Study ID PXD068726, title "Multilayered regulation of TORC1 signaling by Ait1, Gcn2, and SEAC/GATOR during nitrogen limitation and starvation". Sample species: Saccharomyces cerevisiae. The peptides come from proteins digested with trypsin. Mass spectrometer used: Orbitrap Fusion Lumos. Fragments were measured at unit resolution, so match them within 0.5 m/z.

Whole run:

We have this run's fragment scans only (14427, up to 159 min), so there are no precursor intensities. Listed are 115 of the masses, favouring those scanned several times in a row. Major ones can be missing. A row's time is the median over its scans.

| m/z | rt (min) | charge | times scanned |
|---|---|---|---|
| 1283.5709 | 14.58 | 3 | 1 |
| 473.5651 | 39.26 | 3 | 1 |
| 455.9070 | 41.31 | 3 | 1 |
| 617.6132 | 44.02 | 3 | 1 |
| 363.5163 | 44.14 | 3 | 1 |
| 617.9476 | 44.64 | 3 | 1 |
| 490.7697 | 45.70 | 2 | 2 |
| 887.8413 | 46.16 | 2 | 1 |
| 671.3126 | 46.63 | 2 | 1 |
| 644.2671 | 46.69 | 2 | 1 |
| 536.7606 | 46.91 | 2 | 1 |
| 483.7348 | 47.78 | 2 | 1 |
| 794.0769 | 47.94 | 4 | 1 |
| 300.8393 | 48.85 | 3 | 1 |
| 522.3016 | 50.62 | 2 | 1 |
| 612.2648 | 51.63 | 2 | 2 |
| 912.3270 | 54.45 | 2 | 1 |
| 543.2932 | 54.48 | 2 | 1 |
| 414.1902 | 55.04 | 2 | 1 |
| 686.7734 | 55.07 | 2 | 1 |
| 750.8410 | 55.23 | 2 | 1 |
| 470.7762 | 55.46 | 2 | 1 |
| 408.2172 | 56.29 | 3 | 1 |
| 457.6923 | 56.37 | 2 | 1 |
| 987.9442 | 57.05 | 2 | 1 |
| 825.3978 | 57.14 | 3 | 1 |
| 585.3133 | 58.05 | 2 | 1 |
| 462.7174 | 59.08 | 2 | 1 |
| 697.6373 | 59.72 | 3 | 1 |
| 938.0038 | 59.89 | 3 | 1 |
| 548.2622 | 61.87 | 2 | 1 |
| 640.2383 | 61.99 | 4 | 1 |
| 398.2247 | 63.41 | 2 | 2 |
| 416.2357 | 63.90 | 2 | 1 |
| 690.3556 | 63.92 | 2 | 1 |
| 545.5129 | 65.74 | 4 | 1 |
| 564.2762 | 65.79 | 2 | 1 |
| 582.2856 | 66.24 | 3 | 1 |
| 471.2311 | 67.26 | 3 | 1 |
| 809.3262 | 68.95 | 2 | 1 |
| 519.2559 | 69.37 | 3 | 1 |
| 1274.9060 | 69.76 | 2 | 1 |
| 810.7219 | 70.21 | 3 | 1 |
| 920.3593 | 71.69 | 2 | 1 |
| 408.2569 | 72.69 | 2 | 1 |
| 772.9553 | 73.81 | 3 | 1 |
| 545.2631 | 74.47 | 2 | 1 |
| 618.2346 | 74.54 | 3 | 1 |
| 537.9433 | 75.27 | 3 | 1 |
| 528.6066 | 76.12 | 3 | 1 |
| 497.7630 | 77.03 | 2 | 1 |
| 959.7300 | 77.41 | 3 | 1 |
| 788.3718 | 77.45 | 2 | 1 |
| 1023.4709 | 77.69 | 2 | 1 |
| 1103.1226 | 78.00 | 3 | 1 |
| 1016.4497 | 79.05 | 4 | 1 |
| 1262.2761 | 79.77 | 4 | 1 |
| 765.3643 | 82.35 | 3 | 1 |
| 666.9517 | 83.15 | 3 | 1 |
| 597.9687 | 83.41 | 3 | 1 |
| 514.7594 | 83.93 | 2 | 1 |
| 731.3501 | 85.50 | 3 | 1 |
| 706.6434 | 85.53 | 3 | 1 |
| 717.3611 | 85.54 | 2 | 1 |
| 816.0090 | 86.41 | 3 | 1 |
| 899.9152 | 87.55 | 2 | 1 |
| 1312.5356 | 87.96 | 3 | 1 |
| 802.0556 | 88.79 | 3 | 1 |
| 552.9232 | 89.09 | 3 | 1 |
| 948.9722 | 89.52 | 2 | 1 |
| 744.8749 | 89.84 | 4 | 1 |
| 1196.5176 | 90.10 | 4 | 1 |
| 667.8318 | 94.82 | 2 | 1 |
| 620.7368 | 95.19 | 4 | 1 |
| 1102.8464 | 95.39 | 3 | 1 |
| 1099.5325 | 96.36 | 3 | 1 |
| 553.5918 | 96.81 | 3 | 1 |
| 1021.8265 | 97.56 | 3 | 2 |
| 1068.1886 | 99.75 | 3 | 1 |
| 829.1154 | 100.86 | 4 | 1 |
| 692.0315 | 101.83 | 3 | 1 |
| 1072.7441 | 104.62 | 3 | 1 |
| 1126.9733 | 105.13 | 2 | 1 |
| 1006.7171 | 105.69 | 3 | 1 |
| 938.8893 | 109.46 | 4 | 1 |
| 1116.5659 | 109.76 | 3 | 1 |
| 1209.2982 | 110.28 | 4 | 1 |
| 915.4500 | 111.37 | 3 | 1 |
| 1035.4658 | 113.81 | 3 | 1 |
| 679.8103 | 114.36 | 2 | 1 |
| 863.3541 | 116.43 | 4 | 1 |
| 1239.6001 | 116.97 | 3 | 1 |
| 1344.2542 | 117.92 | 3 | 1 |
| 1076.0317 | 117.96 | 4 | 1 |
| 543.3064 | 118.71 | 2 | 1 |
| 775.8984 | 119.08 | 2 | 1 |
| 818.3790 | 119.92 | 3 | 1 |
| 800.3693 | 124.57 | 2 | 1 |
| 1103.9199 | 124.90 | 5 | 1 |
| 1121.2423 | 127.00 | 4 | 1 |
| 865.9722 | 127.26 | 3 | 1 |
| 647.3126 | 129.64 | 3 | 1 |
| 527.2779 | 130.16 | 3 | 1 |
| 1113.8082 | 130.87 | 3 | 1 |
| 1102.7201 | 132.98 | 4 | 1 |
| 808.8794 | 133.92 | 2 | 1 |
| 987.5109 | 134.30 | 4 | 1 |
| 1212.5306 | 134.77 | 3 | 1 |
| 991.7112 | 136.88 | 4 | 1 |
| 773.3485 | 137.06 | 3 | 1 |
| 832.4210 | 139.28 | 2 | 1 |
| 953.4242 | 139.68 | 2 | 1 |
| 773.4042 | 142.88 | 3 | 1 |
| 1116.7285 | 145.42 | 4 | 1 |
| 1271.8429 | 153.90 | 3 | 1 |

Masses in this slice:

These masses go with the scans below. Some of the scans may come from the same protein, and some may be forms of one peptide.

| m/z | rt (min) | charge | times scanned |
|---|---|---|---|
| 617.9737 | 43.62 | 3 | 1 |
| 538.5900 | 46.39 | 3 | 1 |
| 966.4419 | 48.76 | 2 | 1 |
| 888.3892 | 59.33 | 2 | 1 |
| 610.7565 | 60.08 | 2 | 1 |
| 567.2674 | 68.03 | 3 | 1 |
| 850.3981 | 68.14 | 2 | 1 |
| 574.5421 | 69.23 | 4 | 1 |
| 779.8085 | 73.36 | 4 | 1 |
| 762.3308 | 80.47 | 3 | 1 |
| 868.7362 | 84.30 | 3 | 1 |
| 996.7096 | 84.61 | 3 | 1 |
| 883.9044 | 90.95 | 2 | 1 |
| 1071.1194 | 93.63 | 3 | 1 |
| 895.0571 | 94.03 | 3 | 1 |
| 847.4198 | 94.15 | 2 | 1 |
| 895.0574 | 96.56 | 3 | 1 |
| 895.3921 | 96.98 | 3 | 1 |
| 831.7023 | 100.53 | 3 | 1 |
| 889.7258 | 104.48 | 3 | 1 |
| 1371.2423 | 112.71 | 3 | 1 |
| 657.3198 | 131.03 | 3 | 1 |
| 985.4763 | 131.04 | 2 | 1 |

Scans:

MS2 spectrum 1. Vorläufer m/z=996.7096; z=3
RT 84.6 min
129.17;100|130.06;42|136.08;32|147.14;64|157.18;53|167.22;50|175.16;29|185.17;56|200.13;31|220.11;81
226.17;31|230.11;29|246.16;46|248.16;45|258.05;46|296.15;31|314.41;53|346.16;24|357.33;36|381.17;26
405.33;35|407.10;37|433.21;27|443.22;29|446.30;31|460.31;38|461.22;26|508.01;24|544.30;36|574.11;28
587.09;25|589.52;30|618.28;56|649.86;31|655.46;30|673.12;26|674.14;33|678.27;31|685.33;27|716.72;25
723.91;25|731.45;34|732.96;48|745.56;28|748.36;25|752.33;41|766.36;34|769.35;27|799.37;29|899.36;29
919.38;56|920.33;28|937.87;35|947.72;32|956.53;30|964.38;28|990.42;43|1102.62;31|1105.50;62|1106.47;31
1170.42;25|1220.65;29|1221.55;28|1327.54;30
Ion assignments: 147.14 y1, 246.16 y2, 618.28 y5, 919.38 y8, 460.31 y8^2+, 990.42 y9, 1105.50 y10, 1220.65 y11, 937.87 y16^2+, 248.16 b2, 129.17 y1-H2O, 716.72 y13-H3PO4^2+, 230.11 b2-H2O, 220.11 a2, 964.38 p-H3PO4^3+, 136.08 immonium Y, 920.33 y8 13C, 1106.47 y10 13C, 1221.55 y11 13C
Putative IDs:
1. C(+57.02)SPSFEQYDNDDT(+79.97)EDDAGEDKDEVK (confidence 75%)
2. C(+57.02)SPS(+79.97)FEQYDNDDTEDDAGEDKDEVK (confidence 5%)
3. other (confidence 20%)

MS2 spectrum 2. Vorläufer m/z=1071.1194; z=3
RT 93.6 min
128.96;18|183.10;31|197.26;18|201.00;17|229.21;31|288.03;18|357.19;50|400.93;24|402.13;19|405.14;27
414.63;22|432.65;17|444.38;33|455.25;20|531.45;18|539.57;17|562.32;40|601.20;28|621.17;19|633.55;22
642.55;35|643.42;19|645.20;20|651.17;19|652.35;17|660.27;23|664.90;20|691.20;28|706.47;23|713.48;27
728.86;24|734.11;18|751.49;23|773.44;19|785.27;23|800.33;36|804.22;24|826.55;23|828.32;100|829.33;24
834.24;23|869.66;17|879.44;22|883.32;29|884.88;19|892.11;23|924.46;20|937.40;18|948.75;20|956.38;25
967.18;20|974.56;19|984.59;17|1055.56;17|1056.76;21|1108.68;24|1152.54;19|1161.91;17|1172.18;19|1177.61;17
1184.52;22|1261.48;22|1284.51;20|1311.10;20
Ion assignments: 357.19 y3, 444.38 y4, 531.45 y5, 660.27 y6, 773.44 y7, 706.47 y12^2+, 1261.48 y22^2+, 562.32 b5, 691.20 b6, 828.32 b7, 414.63 b7^2+, 1055.56 b9, 1284.51 b11, 642.55 b11^2+, 728.86 b13^2+, 601.20 b16^3+, 128.96 y1-H2O, 1184.52 y11-H3PO4, 924.46 b8-NH3, 1152.54 b10-NH3, 405.14 a4, 800.33 a7, 829.33 b7 13C
Putative IDs:
1. (-17.03)-QLAHEEHINNDGDNDDENS(+79.97)NNIESSPLK (confidence 98%)

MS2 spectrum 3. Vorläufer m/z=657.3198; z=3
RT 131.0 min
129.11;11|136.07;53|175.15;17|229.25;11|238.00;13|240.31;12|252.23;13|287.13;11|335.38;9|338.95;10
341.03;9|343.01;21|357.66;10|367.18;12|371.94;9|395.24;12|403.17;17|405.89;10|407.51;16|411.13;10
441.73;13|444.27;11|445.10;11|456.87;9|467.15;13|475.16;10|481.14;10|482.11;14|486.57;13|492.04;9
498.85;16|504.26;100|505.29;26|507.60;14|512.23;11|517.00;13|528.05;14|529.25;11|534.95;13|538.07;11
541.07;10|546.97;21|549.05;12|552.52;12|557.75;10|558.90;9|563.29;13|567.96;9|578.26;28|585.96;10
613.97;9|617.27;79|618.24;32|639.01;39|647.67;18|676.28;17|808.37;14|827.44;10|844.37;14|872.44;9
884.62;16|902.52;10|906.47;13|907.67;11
Ion assignments: 175.15 y1, 403.17 y3, 504.26 y4, 617.27 y5, 844.37 y7, 395.24 b3, 492.04 b4, 563.29 b5, 676.28 b6, 906.47 b8, 287.13 y2-NH3, 827.44 y7-NH3, 639.01 y11-H2O^2+, 475.16 b4-NH3, 578.26 b6-H3PO4, 808.37 b8-H3PO4, 367.18 a3, 136.07 immonium Y, 505.29 y4 13C, 618.24 y5 13C
Putative IDs:
1. VNT(+79.97)PAIDDYGNLITVER (confidence 99%)

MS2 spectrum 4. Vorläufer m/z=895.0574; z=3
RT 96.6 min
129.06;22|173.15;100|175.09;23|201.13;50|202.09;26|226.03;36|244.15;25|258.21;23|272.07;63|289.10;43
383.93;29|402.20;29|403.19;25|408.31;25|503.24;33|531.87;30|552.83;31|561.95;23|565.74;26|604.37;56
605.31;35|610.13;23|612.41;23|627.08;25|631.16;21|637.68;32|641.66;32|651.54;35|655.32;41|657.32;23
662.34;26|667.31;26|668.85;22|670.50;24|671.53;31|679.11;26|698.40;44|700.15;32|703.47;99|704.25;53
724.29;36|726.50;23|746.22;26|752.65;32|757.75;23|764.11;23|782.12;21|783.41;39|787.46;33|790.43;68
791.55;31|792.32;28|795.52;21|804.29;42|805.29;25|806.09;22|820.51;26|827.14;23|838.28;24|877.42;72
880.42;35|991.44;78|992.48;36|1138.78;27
Ion assignments: 175.09 y1, 289.10 y2, 402.20 y3, 503.24 y4, 604.37 y5, 790.43 y7, 877.42 y8, 991.44 y9, 668.85 y12^2+, 752.65 y13^2+, 201.13 b2, 272.07 b3, 655.32 b7-H3PO4, 724.29 b15-H3PO4^2+, 173.15 a2, 244.15 a3, 703.47 y6 or y13-H3PO4^2+, 791.55 y7 13C, 992.48 y9 13C
Putative IDs:
1. TVAADQS(+79.97)ATAPSS(+79.97)PTM(+15.99)NSSVTTINR (confidence 30%)
2. TVAADQS(+79.97)AT(+79.97)APSSPTM(+15.99)NSSVTTINR (confidence 15%)
3. TVAADQSATAPS(+79.97)S(+79.97)PTM(+15.99)NSSVTTINR (confidence 15%)
4. TVAADQSAT(+79.97)APSS(+79.97)PTM(+15.99)NSSVTTINR (confidence 15%)
5. other (confidence 25%)

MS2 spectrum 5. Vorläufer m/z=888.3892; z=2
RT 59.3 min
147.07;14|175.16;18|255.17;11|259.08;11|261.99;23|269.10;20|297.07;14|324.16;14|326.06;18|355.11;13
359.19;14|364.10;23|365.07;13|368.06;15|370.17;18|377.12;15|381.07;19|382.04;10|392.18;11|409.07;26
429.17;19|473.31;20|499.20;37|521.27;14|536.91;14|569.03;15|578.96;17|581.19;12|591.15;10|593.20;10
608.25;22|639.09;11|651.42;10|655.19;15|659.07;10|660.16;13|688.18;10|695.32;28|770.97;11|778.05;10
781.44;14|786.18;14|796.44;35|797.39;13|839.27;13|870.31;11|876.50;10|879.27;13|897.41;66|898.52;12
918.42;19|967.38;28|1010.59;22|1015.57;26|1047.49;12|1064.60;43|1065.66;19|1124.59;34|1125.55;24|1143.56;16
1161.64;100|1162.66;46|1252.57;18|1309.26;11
Ion assignments: 175.16 y1, 261.99 y2, 521.27 y5, 608.25 y6, 695.32 y7, 796.44 y8, 897.41 y9, 1010.59 y10, 1124.59 y11, 1252.57 y12, 269.10 b3-NH3, 355.11 b4-H3PO4, 781.44 b8-H3PO4, 797.39 y8 13C, 898.52 y9 13C, 1125.55 y11 13C
Putative IDs:
1. GNNS(+79.97)AQNLTTSSSTASR (confidence 99%)

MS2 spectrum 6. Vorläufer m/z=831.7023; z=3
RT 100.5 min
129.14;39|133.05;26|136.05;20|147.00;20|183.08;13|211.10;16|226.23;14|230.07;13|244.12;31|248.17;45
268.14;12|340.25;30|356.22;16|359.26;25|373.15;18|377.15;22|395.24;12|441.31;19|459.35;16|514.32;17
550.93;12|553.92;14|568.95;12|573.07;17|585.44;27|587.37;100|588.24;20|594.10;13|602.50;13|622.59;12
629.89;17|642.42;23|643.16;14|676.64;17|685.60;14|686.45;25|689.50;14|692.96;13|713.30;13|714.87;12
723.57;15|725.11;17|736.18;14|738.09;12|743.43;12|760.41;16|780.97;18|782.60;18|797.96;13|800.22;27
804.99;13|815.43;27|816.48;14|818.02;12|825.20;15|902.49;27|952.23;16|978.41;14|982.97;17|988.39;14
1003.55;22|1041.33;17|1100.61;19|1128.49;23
Ion assignments: 147.00 y1, 248.17 y2, 377.15 y3, 587.37 y5, 686.45 y6, 815.43 y7, 902.49 y8, 1003.55 y9, 1100.61 y10, 550.93 y10^2+, 244.12 b2, 373.15 b3, 129.14 y1-H2O, 585.44 y11-H3PO4^2+, 642.42 y12-H3PO4^2+, 713.30 b6-H2O, 1128.49 b10-H3PO4, 588.24 y5 13C, 816.48 y7 13C
Putative IDs:
1. DQETKESIT(+79.97)NS(+79.97)PTSEVPIETK (confidence 40%)
2. DQETKES(+79.97)ITNS(+79.97)PTSEVPIETK (confidence 35%)
3. DQET(+79.97)KESITNS(+79.97)PTSEVPIETK (confidence 20%)

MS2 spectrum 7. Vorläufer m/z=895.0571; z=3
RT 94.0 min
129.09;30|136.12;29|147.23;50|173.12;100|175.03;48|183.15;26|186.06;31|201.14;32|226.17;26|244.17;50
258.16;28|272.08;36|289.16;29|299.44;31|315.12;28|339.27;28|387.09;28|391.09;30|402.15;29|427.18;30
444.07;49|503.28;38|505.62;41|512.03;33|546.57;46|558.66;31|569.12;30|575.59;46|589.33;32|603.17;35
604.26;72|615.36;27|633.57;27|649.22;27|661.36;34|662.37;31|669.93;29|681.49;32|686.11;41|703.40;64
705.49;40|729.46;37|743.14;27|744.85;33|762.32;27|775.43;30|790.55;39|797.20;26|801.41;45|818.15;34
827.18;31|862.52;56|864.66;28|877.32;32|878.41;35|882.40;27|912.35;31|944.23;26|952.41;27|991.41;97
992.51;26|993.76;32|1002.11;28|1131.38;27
Ion assignments: 175.03 y1, 289.16 y2, 402.15 y3, 503.28 y4, 604.26 y5, 703.40 y6, 790.55 y7, 877.32 y8, 201.14 b2, 272.08 b3, 183.15 b2-H2O, 569.12 b6-NH3, 173.12 a2, 244.17 a3, 315.12 a4, 862.52 p-H3PO4^3+
Putative IDs:
1. TVAADQSATAPS(+79.97)S(+79.97)PTM(+15.99)NSSVTTINR (confidence 25%)
2. TVAADQSATAPSS(+79.97)PT(+79.97)M(+15.99)NSSVTTINR (confidence 20%)
3. TVAADQS(+79.97)ATAPSS(+79.97)PTM(+15.99)NSSVTTINR (confidence 15%)
4. TVAADQSAT(+79.97)APSS(+79.97)PTM(+15.99)NSSVTTINR (confidence 15%)
5. other (confidence 25%)

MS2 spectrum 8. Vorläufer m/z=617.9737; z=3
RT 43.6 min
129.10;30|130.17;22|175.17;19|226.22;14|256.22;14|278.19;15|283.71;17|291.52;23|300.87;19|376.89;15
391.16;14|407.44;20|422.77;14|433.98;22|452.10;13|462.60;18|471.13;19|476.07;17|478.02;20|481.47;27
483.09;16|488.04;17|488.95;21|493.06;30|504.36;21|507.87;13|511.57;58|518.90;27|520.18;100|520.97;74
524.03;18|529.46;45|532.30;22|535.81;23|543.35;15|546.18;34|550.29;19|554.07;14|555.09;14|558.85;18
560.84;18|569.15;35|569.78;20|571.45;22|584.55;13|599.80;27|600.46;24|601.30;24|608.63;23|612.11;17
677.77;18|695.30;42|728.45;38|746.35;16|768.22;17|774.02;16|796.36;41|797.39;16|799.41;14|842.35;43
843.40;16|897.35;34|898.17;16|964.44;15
Relative to scan 5, this peptide measures about 76.14 Da heavier. Recurring here: that scan's y1, y7, y8 and y9.
Ion assignments: 175.17 y1, 695.30 y7, 796.36 y8, 897.35 y9, 600.46 b6, 300.87 b6^2+, 728.45 b7, 842.35 b8, 129.10 a1, 612.11 p-H2O^3+, 797.39 y8 13C, 843.40 b8 13C, 898.17 y9 13C
Putative IDs:
1. RGNNSAQNLTTSSSTASR (confidence 99%)

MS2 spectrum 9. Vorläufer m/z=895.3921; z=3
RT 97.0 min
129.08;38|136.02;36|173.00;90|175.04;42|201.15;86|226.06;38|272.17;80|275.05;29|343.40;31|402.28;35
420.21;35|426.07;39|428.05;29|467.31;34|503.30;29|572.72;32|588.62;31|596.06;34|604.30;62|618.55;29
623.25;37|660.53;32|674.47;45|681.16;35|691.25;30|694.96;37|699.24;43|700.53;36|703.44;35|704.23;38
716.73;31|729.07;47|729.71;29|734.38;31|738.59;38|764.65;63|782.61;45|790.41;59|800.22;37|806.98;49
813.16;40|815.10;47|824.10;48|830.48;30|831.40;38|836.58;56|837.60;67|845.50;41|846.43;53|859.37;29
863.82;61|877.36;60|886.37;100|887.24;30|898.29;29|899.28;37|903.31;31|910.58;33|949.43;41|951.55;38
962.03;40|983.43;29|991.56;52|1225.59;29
Ion assignments: 175.04 y1, 402.28 y3, 503.30 y4, 604.30 y5, 703.44 y6, 790.41 y7, 877.36 y8, 991.56 y9, 201.15 b2, 272.17 b3, 824.10 b8, 674.47 b13^2+, 859.37 y8-H2O, 173.00 a2, 898.29 b18-H3PO4^2+ or b10-H3PO4
Putative IDs:
1. TVAADQS(+79.97)ATAPSS(+79.97)PTM(+15.99)NSSVTTINR isolated at M+1 (confidence 30%)
2. TVAADQSAT(+79.97)APSS(+79.97)PTM(+15.99)NSSVTTINR isolated at M+1 (confidence 15%)
3. TVAADQSATAPS(+79.97)S(+79.97)PTM(+15.99)NSSVTTINR isolated at M+1 (confidence 15%)
4. TVAADQS(+79.97)ATAPS(+79.97)SPTM(+15.99)NSSVTTINR isolated at M+1 (confidence 10%)
5. other (confidence 30%)

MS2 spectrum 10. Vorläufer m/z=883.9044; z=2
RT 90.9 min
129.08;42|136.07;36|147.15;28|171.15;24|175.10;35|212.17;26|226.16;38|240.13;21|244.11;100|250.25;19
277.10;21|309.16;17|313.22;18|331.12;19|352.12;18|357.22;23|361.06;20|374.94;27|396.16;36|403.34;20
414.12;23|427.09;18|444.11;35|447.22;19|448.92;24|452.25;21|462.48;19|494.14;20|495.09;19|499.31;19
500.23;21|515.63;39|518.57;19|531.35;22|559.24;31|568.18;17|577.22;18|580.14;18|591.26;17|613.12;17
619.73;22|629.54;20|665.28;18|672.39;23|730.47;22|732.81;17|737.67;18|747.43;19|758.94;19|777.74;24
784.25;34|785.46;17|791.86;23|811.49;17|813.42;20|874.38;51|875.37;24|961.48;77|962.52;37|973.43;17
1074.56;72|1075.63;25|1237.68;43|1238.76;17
Ion assignments: 357.22 y3, 444.11 y4, 730.47 y7, 874.38 y9, 961.48 y10, 1074.56 y11, 1237.68 y12, 175.10 b2, 129.08 y1-H2O, 226.16 y2-H2O, 331.12 b4-H3PO4, 665.28 a6, 147.15 y1 or a2, 244.11 y2 or b3-H3PO4, 136.07 immonium Y, 875.37 y9 13C, 962.52 y10 13C, 1075.63 y11 13C, 1238.76 y12 13C
Putative IDs:
1. SSS(+79.97)STYLSGSSQASLPK (confidence 60%)
2. SSSS(+79.97)TYLSGSSQASLPK (confidence 25%)
3. SS(+79.97)SSTYLSGSSQASLPK (confidence 5%)

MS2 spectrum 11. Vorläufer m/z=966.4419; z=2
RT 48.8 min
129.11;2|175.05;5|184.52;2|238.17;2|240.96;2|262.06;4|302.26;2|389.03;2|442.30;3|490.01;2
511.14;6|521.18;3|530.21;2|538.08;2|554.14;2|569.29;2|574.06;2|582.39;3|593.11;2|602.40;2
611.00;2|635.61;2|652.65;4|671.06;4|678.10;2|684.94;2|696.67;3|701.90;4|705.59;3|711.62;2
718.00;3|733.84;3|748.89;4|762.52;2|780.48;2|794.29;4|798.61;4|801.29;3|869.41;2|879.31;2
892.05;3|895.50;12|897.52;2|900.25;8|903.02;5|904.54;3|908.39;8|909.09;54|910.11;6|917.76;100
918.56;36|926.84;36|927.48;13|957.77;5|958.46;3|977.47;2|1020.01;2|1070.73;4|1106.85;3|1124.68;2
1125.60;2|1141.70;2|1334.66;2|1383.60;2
Against scan 5, the neutral mass is about 156.11 Da heavier. Shared peaks include that scan's y1, y2 and y5.
Ion assignments: 175.05 y1, 262.06 y2, 521.18 y5, 442.30 b4, 511.14 b5-H3PO4, 582.39 b6-H3PO4, 129.11 a1, 1383.60 a13, 917.76 p-H3PO4^2+
Putative IDs:
1. RGNNS(+79.97)AQNLTTSSSTASR (confidence 60%)
2. RGNNSAQNLTTSS(+79.97)STASR (confidence 5%)
3. RGNNSAQNLTTS(+79.97)SSTASR (confidence 5%)
4. RGNNSAQNLT(+79.97)TSSSTASR (confidence 5%)
5. other (confidence 25%)

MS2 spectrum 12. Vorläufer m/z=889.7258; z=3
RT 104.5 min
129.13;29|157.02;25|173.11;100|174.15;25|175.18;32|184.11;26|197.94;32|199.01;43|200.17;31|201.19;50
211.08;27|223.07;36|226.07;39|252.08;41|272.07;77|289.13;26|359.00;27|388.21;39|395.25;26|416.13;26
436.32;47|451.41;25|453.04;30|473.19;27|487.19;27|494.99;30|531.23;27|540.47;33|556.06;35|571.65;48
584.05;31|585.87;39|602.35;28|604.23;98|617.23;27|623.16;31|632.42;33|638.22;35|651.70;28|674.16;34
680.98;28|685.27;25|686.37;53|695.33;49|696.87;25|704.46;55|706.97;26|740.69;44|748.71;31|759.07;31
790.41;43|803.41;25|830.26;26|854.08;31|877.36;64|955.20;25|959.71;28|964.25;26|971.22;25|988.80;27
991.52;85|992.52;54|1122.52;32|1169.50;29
Ion assignments: 175.18 y1, 289.13 y2, 604.23 y5, 790.41 y7, 877.36 y8, 991.52 y9, 1122.52 y10, 201.19 b2, 272.07 b3, 674.16 b13^2+, 157.02 y1-H2O, 685.27 y6-H2O, 651.70 y12-H2O^2+, 988.80 y18-H2O^2+, 173.11 a2, 992.52 y9 13C
Putative IDs:
1. TVAADQSAT(+79.97)APSS(+79.97)PTMNSSVTTINR (confidence 15%)
2. TVAADQSATAPS(+79.97)S(+79.97)PTMNSSVTTINR (confidence 15%)
3. TVAADQSAT(+79.97)APSSPT(+79.97)MNSSVTTINR (confidence 15%)
4. TVAADQS(+79.97)ATAPSS(+79.97)PTMNSSVTTINR (confidence 10%)
5. other (confidence 45%)

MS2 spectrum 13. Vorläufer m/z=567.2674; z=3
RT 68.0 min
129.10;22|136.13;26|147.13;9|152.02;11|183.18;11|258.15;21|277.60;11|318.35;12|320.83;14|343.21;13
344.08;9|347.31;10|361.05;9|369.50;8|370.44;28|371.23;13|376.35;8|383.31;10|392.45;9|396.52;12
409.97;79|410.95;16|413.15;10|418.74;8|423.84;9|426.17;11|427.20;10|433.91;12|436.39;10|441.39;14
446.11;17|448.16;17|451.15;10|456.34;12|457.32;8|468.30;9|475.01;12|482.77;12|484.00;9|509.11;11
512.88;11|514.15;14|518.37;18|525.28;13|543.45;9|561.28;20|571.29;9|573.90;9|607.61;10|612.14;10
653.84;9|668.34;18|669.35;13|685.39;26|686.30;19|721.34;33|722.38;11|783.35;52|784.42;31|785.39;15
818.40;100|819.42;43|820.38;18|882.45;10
Ion assignments: 147.13 y1, 347.31 y3, 448.16 y4, 561.28 y5, 721.34 y6, 818.40 y7, 409.97 y7^2+, 612.14 b5, 783.35 b7, 882.45 b8, 129.10 y1-H2O, 571.29 b6-H3PO4, 343.21 b7-H3PO4^2+, 441.39 b9-H3PO4^2+, 722.38 y6 13C, 784.42 b7 13C, 819.42 y7 13C
Putative IDs:
1. KTNS(+79.97)TGNVPC(+57.02)LTAEK (confidence 60%)
2. KT(+79.97)NSTGNVPC(+57.02)LTAEK (confidence 25%)
3. KTNST(+79.97)GNVPC(+57.02)LTAEK (confidence 15%)

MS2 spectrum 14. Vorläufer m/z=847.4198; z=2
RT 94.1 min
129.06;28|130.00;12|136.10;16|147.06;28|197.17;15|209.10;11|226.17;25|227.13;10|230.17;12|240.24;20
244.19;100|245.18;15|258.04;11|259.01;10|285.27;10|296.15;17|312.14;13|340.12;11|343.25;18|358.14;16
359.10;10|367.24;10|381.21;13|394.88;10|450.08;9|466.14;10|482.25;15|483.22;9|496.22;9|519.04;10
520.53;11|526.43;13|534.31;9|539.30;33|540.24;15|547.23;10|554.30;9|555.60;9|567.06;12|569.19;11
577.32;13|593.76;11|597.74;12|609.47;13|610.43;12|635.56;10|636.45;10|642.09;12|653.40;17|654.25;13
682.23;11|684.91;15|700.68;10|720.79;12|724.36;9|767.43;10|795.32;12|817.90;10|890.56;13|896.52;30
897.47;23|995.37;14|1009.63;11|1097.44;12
Ion assignments: 147.06 y1, 244.19 y2, 343.25 y3, 539.30 y5, 724.36 y7, 896.52 y9, 1009.63 y10, 129.06 y1-H2O, 226.17 y2-H2O, 258.04 b3-H3PO4, 466.14 b5-H2O, 540.24 y5 13C
Putative IDs:
1. STS(+79.97)AGNSITANAPVVPK (confidence 35%)
2. S(+79.97)TSAGNSITANAPVVPK (confidence 20%)
3. STSAGNS(+79.97)ITANAPVVPK (confidence 20%)
4. ST(+79.97)SAGNSITANAPVVPK (confidence 20%)

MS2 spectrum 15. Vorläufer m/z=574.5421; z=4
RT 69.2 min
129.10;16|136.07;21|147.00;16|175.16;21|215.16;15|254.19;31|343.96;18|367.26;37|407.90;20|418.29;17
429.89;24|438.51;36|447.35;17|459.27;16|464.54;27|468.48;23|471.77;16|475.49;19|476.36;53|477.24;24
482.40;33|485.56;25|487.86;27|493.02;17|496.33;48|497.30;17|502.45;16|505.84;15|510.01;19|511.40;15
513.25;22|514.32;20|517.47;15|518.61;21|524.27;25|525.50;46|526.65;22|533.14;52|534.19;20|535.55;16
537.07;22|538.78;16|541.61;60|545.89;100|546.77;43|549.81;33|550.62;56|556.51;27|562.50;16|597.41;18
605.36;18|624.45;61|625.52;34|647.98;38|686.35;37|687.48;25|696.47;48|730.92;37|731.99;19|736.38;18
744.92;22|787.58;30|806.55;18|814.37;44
Ion assignments: 147.00 y1, 514.32 y4, 686.35 y6, 814.37 y7, 407.90 y7^2+, 476.36 y8^2+, 533.14 y9^2+, 597.41 y10^2+, 647.98 y11^2+, 696.47 y12^2+, 254.19 b2, 367.26 b3, 496.33 b4, 624.45 b5, 730.92 y13-H3PO4^2+, 787.58 y14-H3PO4^2+, 806.55 b7-H3PO4, 129.10 a1 or y1-H2O, 549.81 p-H3PO4^4+
Putative IDs:
1. RPLEQLS(+79.97)PTELHQGDRPNK (confidence 98%)

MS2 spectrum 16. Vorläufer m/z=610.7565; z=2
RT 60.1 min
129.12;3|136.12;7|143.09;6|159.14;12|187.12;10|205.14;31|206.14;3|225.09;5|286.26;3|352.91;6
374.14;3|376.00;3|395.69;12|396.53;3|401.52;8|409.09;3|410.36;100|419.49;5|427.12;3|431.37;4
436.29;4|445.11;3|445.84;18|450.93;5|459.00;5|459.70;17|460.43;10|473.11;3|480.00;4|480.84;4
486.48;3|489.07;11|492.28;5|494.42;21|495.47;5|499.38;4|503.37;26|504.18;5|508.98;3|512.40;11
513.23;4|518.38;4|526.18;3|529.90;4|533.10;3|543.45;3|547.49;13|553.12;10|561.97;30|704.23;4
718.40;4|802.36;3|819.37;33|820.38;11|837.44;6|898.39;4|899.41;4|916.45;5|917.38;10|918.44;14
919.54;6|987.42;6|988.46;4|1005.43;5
Ion assignments: 205.14 y2, 916.45 y8, 802.36 b6, 917.38 b7, 187.12 y2-H2O, 286.26 y3-H2O, 898.39 y8-H2O, 492.28 b4-H3PO4, 704.23 b6-H3PO4, 819.37 b7-H3PO4, 410.36 b7-H3PO4^2+, 918.44 b8-H3PO4, 1005.43 b9-H3PO4, 503.37 b9-H3PO4^2+, 561.97 p-H3PO4^2+, 820.38 b7-H3PO4 13C, 919.54 b8-H3PO4 13C
Putative IDs:
1. S(+79.97)HERPDDVSV (confidence 99%)

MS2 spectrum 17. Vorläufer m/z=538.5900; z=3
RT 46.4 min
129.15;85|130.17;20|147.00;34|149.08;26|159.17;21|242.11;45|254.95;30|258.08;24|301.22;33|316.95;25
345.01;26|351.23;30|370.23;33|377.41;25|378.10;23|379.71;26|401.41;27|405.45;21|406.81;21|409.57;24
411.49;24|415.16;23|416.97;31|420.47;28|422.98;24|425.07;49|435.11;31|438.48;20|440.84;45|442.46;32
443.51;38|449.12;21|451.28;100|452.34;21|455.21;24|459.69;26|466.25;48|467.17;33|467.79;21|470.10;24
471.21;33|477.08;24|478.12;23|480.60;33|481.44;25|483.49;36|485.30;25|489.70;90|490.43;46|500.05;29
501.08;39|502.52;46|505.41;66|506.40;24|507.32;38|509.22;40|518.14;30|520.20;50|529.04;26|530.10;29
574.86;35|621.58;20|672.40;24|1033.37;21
Ion assignments: 147.00 y1, 377.41 y3, 505.41 y4, 509.22 y8^2+, 378.10 y9^3+, 370.23 b4, 483.49 b5, 242.11 b5^2+, 405.45 b8-H2O^2+, 449.12 b9-H3PO4^2+, 129.15 y1-H2O or b3^2+, 506.40 y4 13C
Putative IDs:
1. KAGLINDDS(+79.97)DKTEK (confidence 98%)

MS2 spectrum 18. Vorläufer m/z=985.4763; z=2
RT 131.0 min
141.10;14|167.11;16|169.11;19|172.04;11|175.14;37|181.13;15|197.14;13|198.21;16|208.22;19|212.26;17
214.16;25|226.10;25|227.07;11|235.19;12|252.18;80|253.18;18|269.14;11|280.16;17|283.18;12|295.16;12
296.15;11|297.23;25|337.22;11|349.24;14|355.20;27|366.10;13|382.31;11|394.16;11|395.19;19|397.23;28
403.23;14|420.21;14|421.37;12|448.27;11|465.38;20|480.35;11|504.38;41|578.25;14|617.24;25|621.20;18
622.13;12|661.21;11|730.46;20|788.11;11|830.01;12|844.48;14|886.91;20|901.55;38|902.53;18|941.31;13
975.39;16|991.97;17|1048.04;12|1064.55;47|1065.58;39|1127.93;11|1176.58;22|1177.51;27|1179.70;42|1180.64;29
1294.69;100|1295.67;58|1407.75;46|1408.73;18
The same neutral mass as scan 3, at another charge and at about the same time. The peaks in common include that scan's b3, y1, y3, y4 and y7.
Ion assignments: 175.14 y1, 403.23 y3, 504.38 y4, 730.46 y6, 844.48 y7, 901.55 y8, 1064.55 y9, 1179.70 y10, 1294.69 y11, 1407.75 y12, 214.16 b2, 395.19 b3, 830.01 y15-H3PO4^2+, 197.14 b2-NH3, 297.23 b3-H3PO4, 394.16 b4-H3PO4, 465.38 b5-H3PO4, 902.53 y8 13C, 1065.58 y9 13C, 1180.64 y10 13C, 1295.67 y11 13C, 1408.73 y12 13C
Putative IDs:
1. VNT(+79.97)PAIDDYGNLITVER (confidence 99%)

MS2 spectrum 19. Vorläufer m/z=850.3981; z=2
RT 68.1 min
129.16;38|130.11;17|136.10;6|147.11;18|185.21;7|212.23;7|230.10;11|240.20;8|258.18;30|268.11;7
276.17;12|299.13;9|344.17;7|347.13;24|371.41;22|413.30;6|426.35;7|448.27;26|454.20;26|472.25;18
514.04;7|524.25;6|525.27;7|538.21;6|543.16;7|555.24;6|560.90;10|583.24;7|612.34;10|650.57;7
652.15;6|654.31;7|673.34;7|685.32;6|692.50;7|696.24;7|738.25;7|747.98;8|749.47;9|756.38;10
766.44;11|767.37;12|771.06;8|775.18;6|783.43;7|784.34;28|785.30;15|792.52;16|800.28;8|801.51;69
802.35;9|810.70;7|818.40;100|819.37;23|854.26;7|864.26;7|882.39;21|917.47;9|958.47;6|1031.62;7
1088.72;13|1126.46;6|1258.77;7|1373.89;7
Ion assignments: 147.11 y1, 276.17 y2, 347.13 y3, 448.27 y4, 818.40 y7, 917.47 y8, 1031.62 y9, 1088.72 y10, 230.10 b2, 344.17 b3, 612.34 b5, 783.43 b7, 882.39 b8, 129.16 y1-H2O, 258.18 y2-H2O, 212.23 b2-H2O, 413.30 b4-H3PO4, 652.15 b6-NH3, 685.32 b7-H3PO4, 784.34 b8-H3PO4, 801.51 p-H3PO4^2+, 785.30 b8-H3PO4 13C, 819.37 y7 13C
Putative IDs:
1. KTNS(+79.97)TGNVPC(+57.02)LTAEK (confidence 65%)
2. KTNST(+79.97)GNVPC(+57.02)LTAEK (confidence 30%)

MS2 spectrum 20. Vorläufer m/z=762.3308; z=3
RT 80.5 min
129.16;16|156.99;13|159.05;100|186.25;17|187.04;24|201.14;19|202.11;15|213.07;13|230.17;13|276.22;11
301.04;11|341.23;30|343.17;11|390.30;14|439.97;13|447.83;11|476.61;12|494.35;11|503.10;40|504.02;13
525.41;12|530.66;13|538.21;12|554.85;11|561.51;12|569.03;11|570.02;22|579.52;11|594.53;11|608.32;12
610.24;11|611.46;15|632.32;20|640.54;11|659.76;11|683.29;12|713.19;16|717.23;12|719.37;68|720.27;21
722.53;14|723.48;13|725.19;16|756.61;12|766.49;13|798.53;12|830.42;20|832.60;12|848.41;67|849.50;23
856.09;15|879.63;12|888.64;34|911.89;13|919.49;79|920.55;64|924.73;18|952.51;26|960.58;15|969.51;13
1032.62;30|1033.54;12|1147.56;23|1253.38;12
Ion assignments: 276.22 y2, 390.30 y3, 632.32 y5, 719.37 y6, 848.41 y7, 919.49 y8, 1032.62 y9, 1147.56 y10, 230.17 b2, 570.02 b10^2+, 1253.38 b11, 830.42 y7-H2O, 722.53 y13-H2O^2+, 213.07 b2-NH3, 756.61 p-H2O^3+, 720.27 y6 13C, 849.50 y7 13C, 1033.54 y9 13C
Putative IDs:
1. NDDSKS(+79.97)PENADIAESEINTR (confidence 70%)
2. NDDS(+79.97)KSPENADIAESEINTR (confidence 25%)

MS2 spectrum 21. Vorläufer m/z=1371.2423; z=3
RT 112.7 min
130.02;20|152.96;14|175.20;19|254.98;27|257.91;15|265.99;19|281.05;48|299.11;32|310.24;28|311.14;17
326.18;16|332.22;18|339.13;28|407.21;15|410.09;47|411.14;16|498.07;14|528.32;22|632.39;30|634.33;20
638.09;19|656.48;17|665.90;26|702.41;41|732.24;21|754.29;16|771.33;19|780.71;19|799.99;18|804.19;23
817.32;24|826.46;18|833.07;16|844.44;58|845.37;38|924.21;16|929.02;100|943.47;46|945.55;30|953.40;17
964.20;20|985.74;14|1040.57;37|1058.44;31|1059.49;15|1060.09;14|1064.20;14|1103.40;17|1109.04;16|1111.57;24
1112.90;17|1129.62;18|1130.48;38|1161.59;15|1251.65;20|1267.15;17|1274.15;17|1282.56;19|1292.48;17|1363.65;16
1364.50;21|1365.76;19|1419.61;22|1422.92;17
Ion assignments: 175.20 y1, 528.32 y4, 844.44 y7, 943.47 y8, 1058.44 y9, 1129.62 y10, 1292.48 y11, 1363.65 y12, 826.46 y7-H2O, 1111.57 y10-H2O, 299.11 b3-H2O, 817.32 b7-H2O, 1161.59 b20-H3PO4^2+, 1365.76 b23-H2O^2+, 845.37 y7 13C
Putative IDs:
1. TSQEYEPIQWSDESQTNNDS(+79.97)VNDAYADVNTTHESR isolated at M+1 (confidence 25%)
2. TSQEYEPIQWS(+79.97)DESQTNNDSVNDAYADVNTTHESR isolated at M+1 (confidence 20%)
3. TSQEYEPIQWSDES(+79.97)QTNNDSVNDAYADVNTTHESR isolated at M+1 (confidence 15%)
4. TSQEYEPIQWSDESQT(+79.97)NNDSVNDAYADVNTTHESR isolated at M+1 (confidence 10%)
5. other (confidence 30%)

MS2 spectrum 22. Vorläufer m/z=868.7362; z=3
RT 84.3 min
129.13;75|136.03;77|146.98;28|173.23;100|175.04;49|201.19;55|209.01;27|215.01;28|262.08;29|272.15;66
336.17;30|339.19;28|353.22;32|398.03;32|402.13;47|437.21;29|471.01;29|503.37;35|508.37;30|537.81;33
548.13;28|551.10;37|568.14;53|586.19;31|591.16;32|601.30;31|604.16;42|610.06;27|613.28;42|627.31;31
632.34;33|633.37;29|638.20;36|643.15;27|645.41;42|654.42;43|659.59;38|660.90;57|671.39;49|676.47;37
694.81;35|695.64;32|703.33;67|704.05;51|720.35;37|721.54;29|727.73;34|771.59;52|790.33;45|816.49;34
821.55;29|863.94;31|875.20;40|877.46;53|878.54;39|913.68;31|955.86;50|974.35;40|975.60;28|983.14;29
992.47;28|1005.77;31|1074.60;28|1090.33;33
Ion assignments: 175.04 y1, 402.13 y3, 503.37 y4, 604.16 y5, 703.33 y6, 790.33 y7, 877.46 y8, 201.19 b2, 272.15 b3, 586.19 b6, 551.10 b12^2+, 863.94 b17^2+
Putative IDs:
1. TVAADQSATAPSS(+79.97)PTM(+15.99)NSSVTTINR isolated at M+1 (confidence 35%)
2. TVAADQSATAPSSPT(+79.97)M(+15.99)NSSVTTINR isolated at M+1 (confidence 30%)
3. TVAADQSATAPS(+79.97)SPTM(+15.99)NSSVTTINR isolated at M+1 (confidence 10%)
4. TVAADQSAT(+79.97)APSSPTM(+15.99)NSSVTTINR isolated at M+1 (confidence 5%)
5. other (confidence 20%)

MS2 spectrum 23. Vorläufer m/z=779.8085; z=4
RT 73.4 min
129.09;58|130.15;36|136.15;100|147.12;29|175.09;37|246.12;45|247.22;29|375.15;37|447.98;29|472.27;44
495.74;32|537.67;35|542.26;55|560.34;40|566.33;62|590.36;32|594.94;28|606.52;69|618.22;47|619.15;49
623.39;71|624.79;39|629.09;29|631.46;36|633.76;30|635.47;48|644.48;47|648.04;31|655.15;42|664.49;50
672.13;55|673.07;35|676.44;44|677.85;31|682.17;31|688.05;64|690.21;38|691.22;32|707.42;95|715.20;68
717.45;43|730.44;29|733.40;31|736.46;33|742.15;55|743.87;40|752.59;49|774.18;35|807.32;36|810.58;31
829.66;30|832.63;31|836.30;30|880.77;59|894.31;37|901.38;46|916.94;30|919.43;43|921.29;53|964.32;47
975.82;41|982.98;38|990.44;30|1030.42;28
Ion assignments: 147.12 y1, 246.12 y2, 375.15 y3, 618.22 y5, 733.40 y6, 919.43 y8, 990.44 y9, 880.77 y15^2+, 836.30 b7, 964.32 b8, 736.46 b12^2+, 129.09 y1-H2O, 136.15 immonium Y
Putative IDs:
1. KC(+57.02)SPSFEQYDNDDT(+79.97)EDDAGEDKDEVK (confidence 95%)

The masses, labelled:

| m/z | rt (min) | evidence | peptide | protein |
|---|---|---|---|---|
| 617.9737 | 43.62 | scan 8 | RGNNSAQNLTTSSSTASR | ASK10 |
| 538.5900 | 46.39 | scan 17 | KAGLINDDS(+79.97)DKTEK | SPB1 |
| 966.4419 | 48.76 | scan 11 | RGNNS(+79.97)AQNLTTSSSTASR (uncertain) | ASK10, if the peptide is right |
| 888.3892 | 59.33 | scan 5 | GNNS(+79.97)AQNLTTSSSTASR | ASK10 |
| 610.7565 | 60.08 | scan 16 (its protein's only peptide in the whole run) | S(+79.97)HERPDDVSV | SUR7 (rests on one peptide) |
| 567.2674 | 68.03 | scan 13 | KTNS(+79.97)TGNVPC(+57.02)LTAEK (site uncertain) | ASK10 |
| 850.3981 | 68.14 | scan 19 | KTNS(+79.97)TGNVPC(+57.02)LTAEK (site uncertain) | ASK10 |
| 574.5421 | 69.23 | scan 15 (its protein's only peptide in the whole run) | RPLEQLS(+79.97)PTELHQGDRPNK | TEC1 (rests on one peptide) |
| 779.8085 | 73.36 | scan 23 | KC(+57.02)SPSFEQYDNDDT(+79.97)EDDAGEDKDEVK | YVC1 |
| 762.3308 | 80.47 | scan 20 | NDDSKS(+79.97)PENADIAESEINTR (site uncertain) | FHL1 |
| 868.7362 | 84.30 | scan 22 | TVAADQSATAPSS(+79.97)PTM(+15.99)NSSVTTINR isolated at M+1 (only a guess) | ASK10, if the peptide is right |
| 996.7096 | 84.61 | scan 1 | C(+57.02)SPSFEQYDNDDT(+79.97)EDDAGEDKDEVK (site uncertain) | YVC1 |
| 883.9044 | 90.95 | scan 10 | SSS(+79.97)STYLSGSSQASLPK (site uncertain) | ASK10 |
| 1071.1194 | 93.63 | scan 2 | (-17.03)-QLAHEEHINNDGDNDDENS(+79.97)NNIESSPLK | ASK1 |
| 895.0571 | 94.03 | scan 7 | TVAADQSATAPS(+79.97)S(+79.97)PTM(+15.99)NSSVTTINR (only a guess) | ASK10, if the peptide is right |
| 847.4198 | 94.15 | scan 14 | STS(+79.97)AGNSITANAPVVPK (site uncertain) | ASK10 |
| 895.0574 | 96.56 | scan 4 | TVAADQS(+79.97)ATAPSS(+79.97)PTM(+15.99)NSSVTTINR (only a guess) | ASK10, if the peptide is right |
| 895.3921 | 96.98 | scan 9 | TVAADQS(+79.97)ATAPSS(+79.97)PTM(+15.99)NSSVTTINR isolated at M+1 (only a guess) | ASK10, if the peptide is right |
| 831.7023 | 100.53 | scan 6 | DQETKESIT(+79.97)NS(+79.97)PTSEVPIETK (site uncertain) | FHL1 |
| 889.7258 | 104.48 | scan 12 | TVAADQSAT(+79.97)APSS(+79.97)PTMNSSVTTINR (only a guess) | ASK10, if the peptide is right |
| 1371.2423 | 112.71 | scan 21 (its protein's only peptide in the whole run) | TSQEYEPIQWSDESQTNNDS(+79.97)VNDAYADVNTTHESR isolated at M+1 (only a guess) | SMF2, if the peptide is right (rests on one peptide) |
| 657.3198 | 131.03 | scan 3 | VNT(+79.97)PAIDDYGNLITVER | ASK10 |
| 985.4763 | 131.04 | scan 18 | VNT(+79.97)PAIDDYGNLITVER | ASK10 |

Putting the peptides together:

- Scans 1 and 23: 2 peptides of Calcium channel YVC1 (YVC1, Q12324). These scans cover residues 623-648 of its 675 residues.
- Scans 3, 5, 8, 10, 13, 14, 18 and 19: 6 peptides of Activator of SKN7 protein 10 (ASK10, P48361). These scans cover residues 625-641, 806-822, 983-999, 1042-1056 and 1066-1083 of its 1146 residues. Scans 4, 7, 9, 11, 12 and 22 may belong here too.
- Scans 6 and 20: 2 peptides of Pre-rRNA-processing protein FHL1 (FHL1, P39521). These scans cover residues 34-54 and 388-407 of its 936 residues.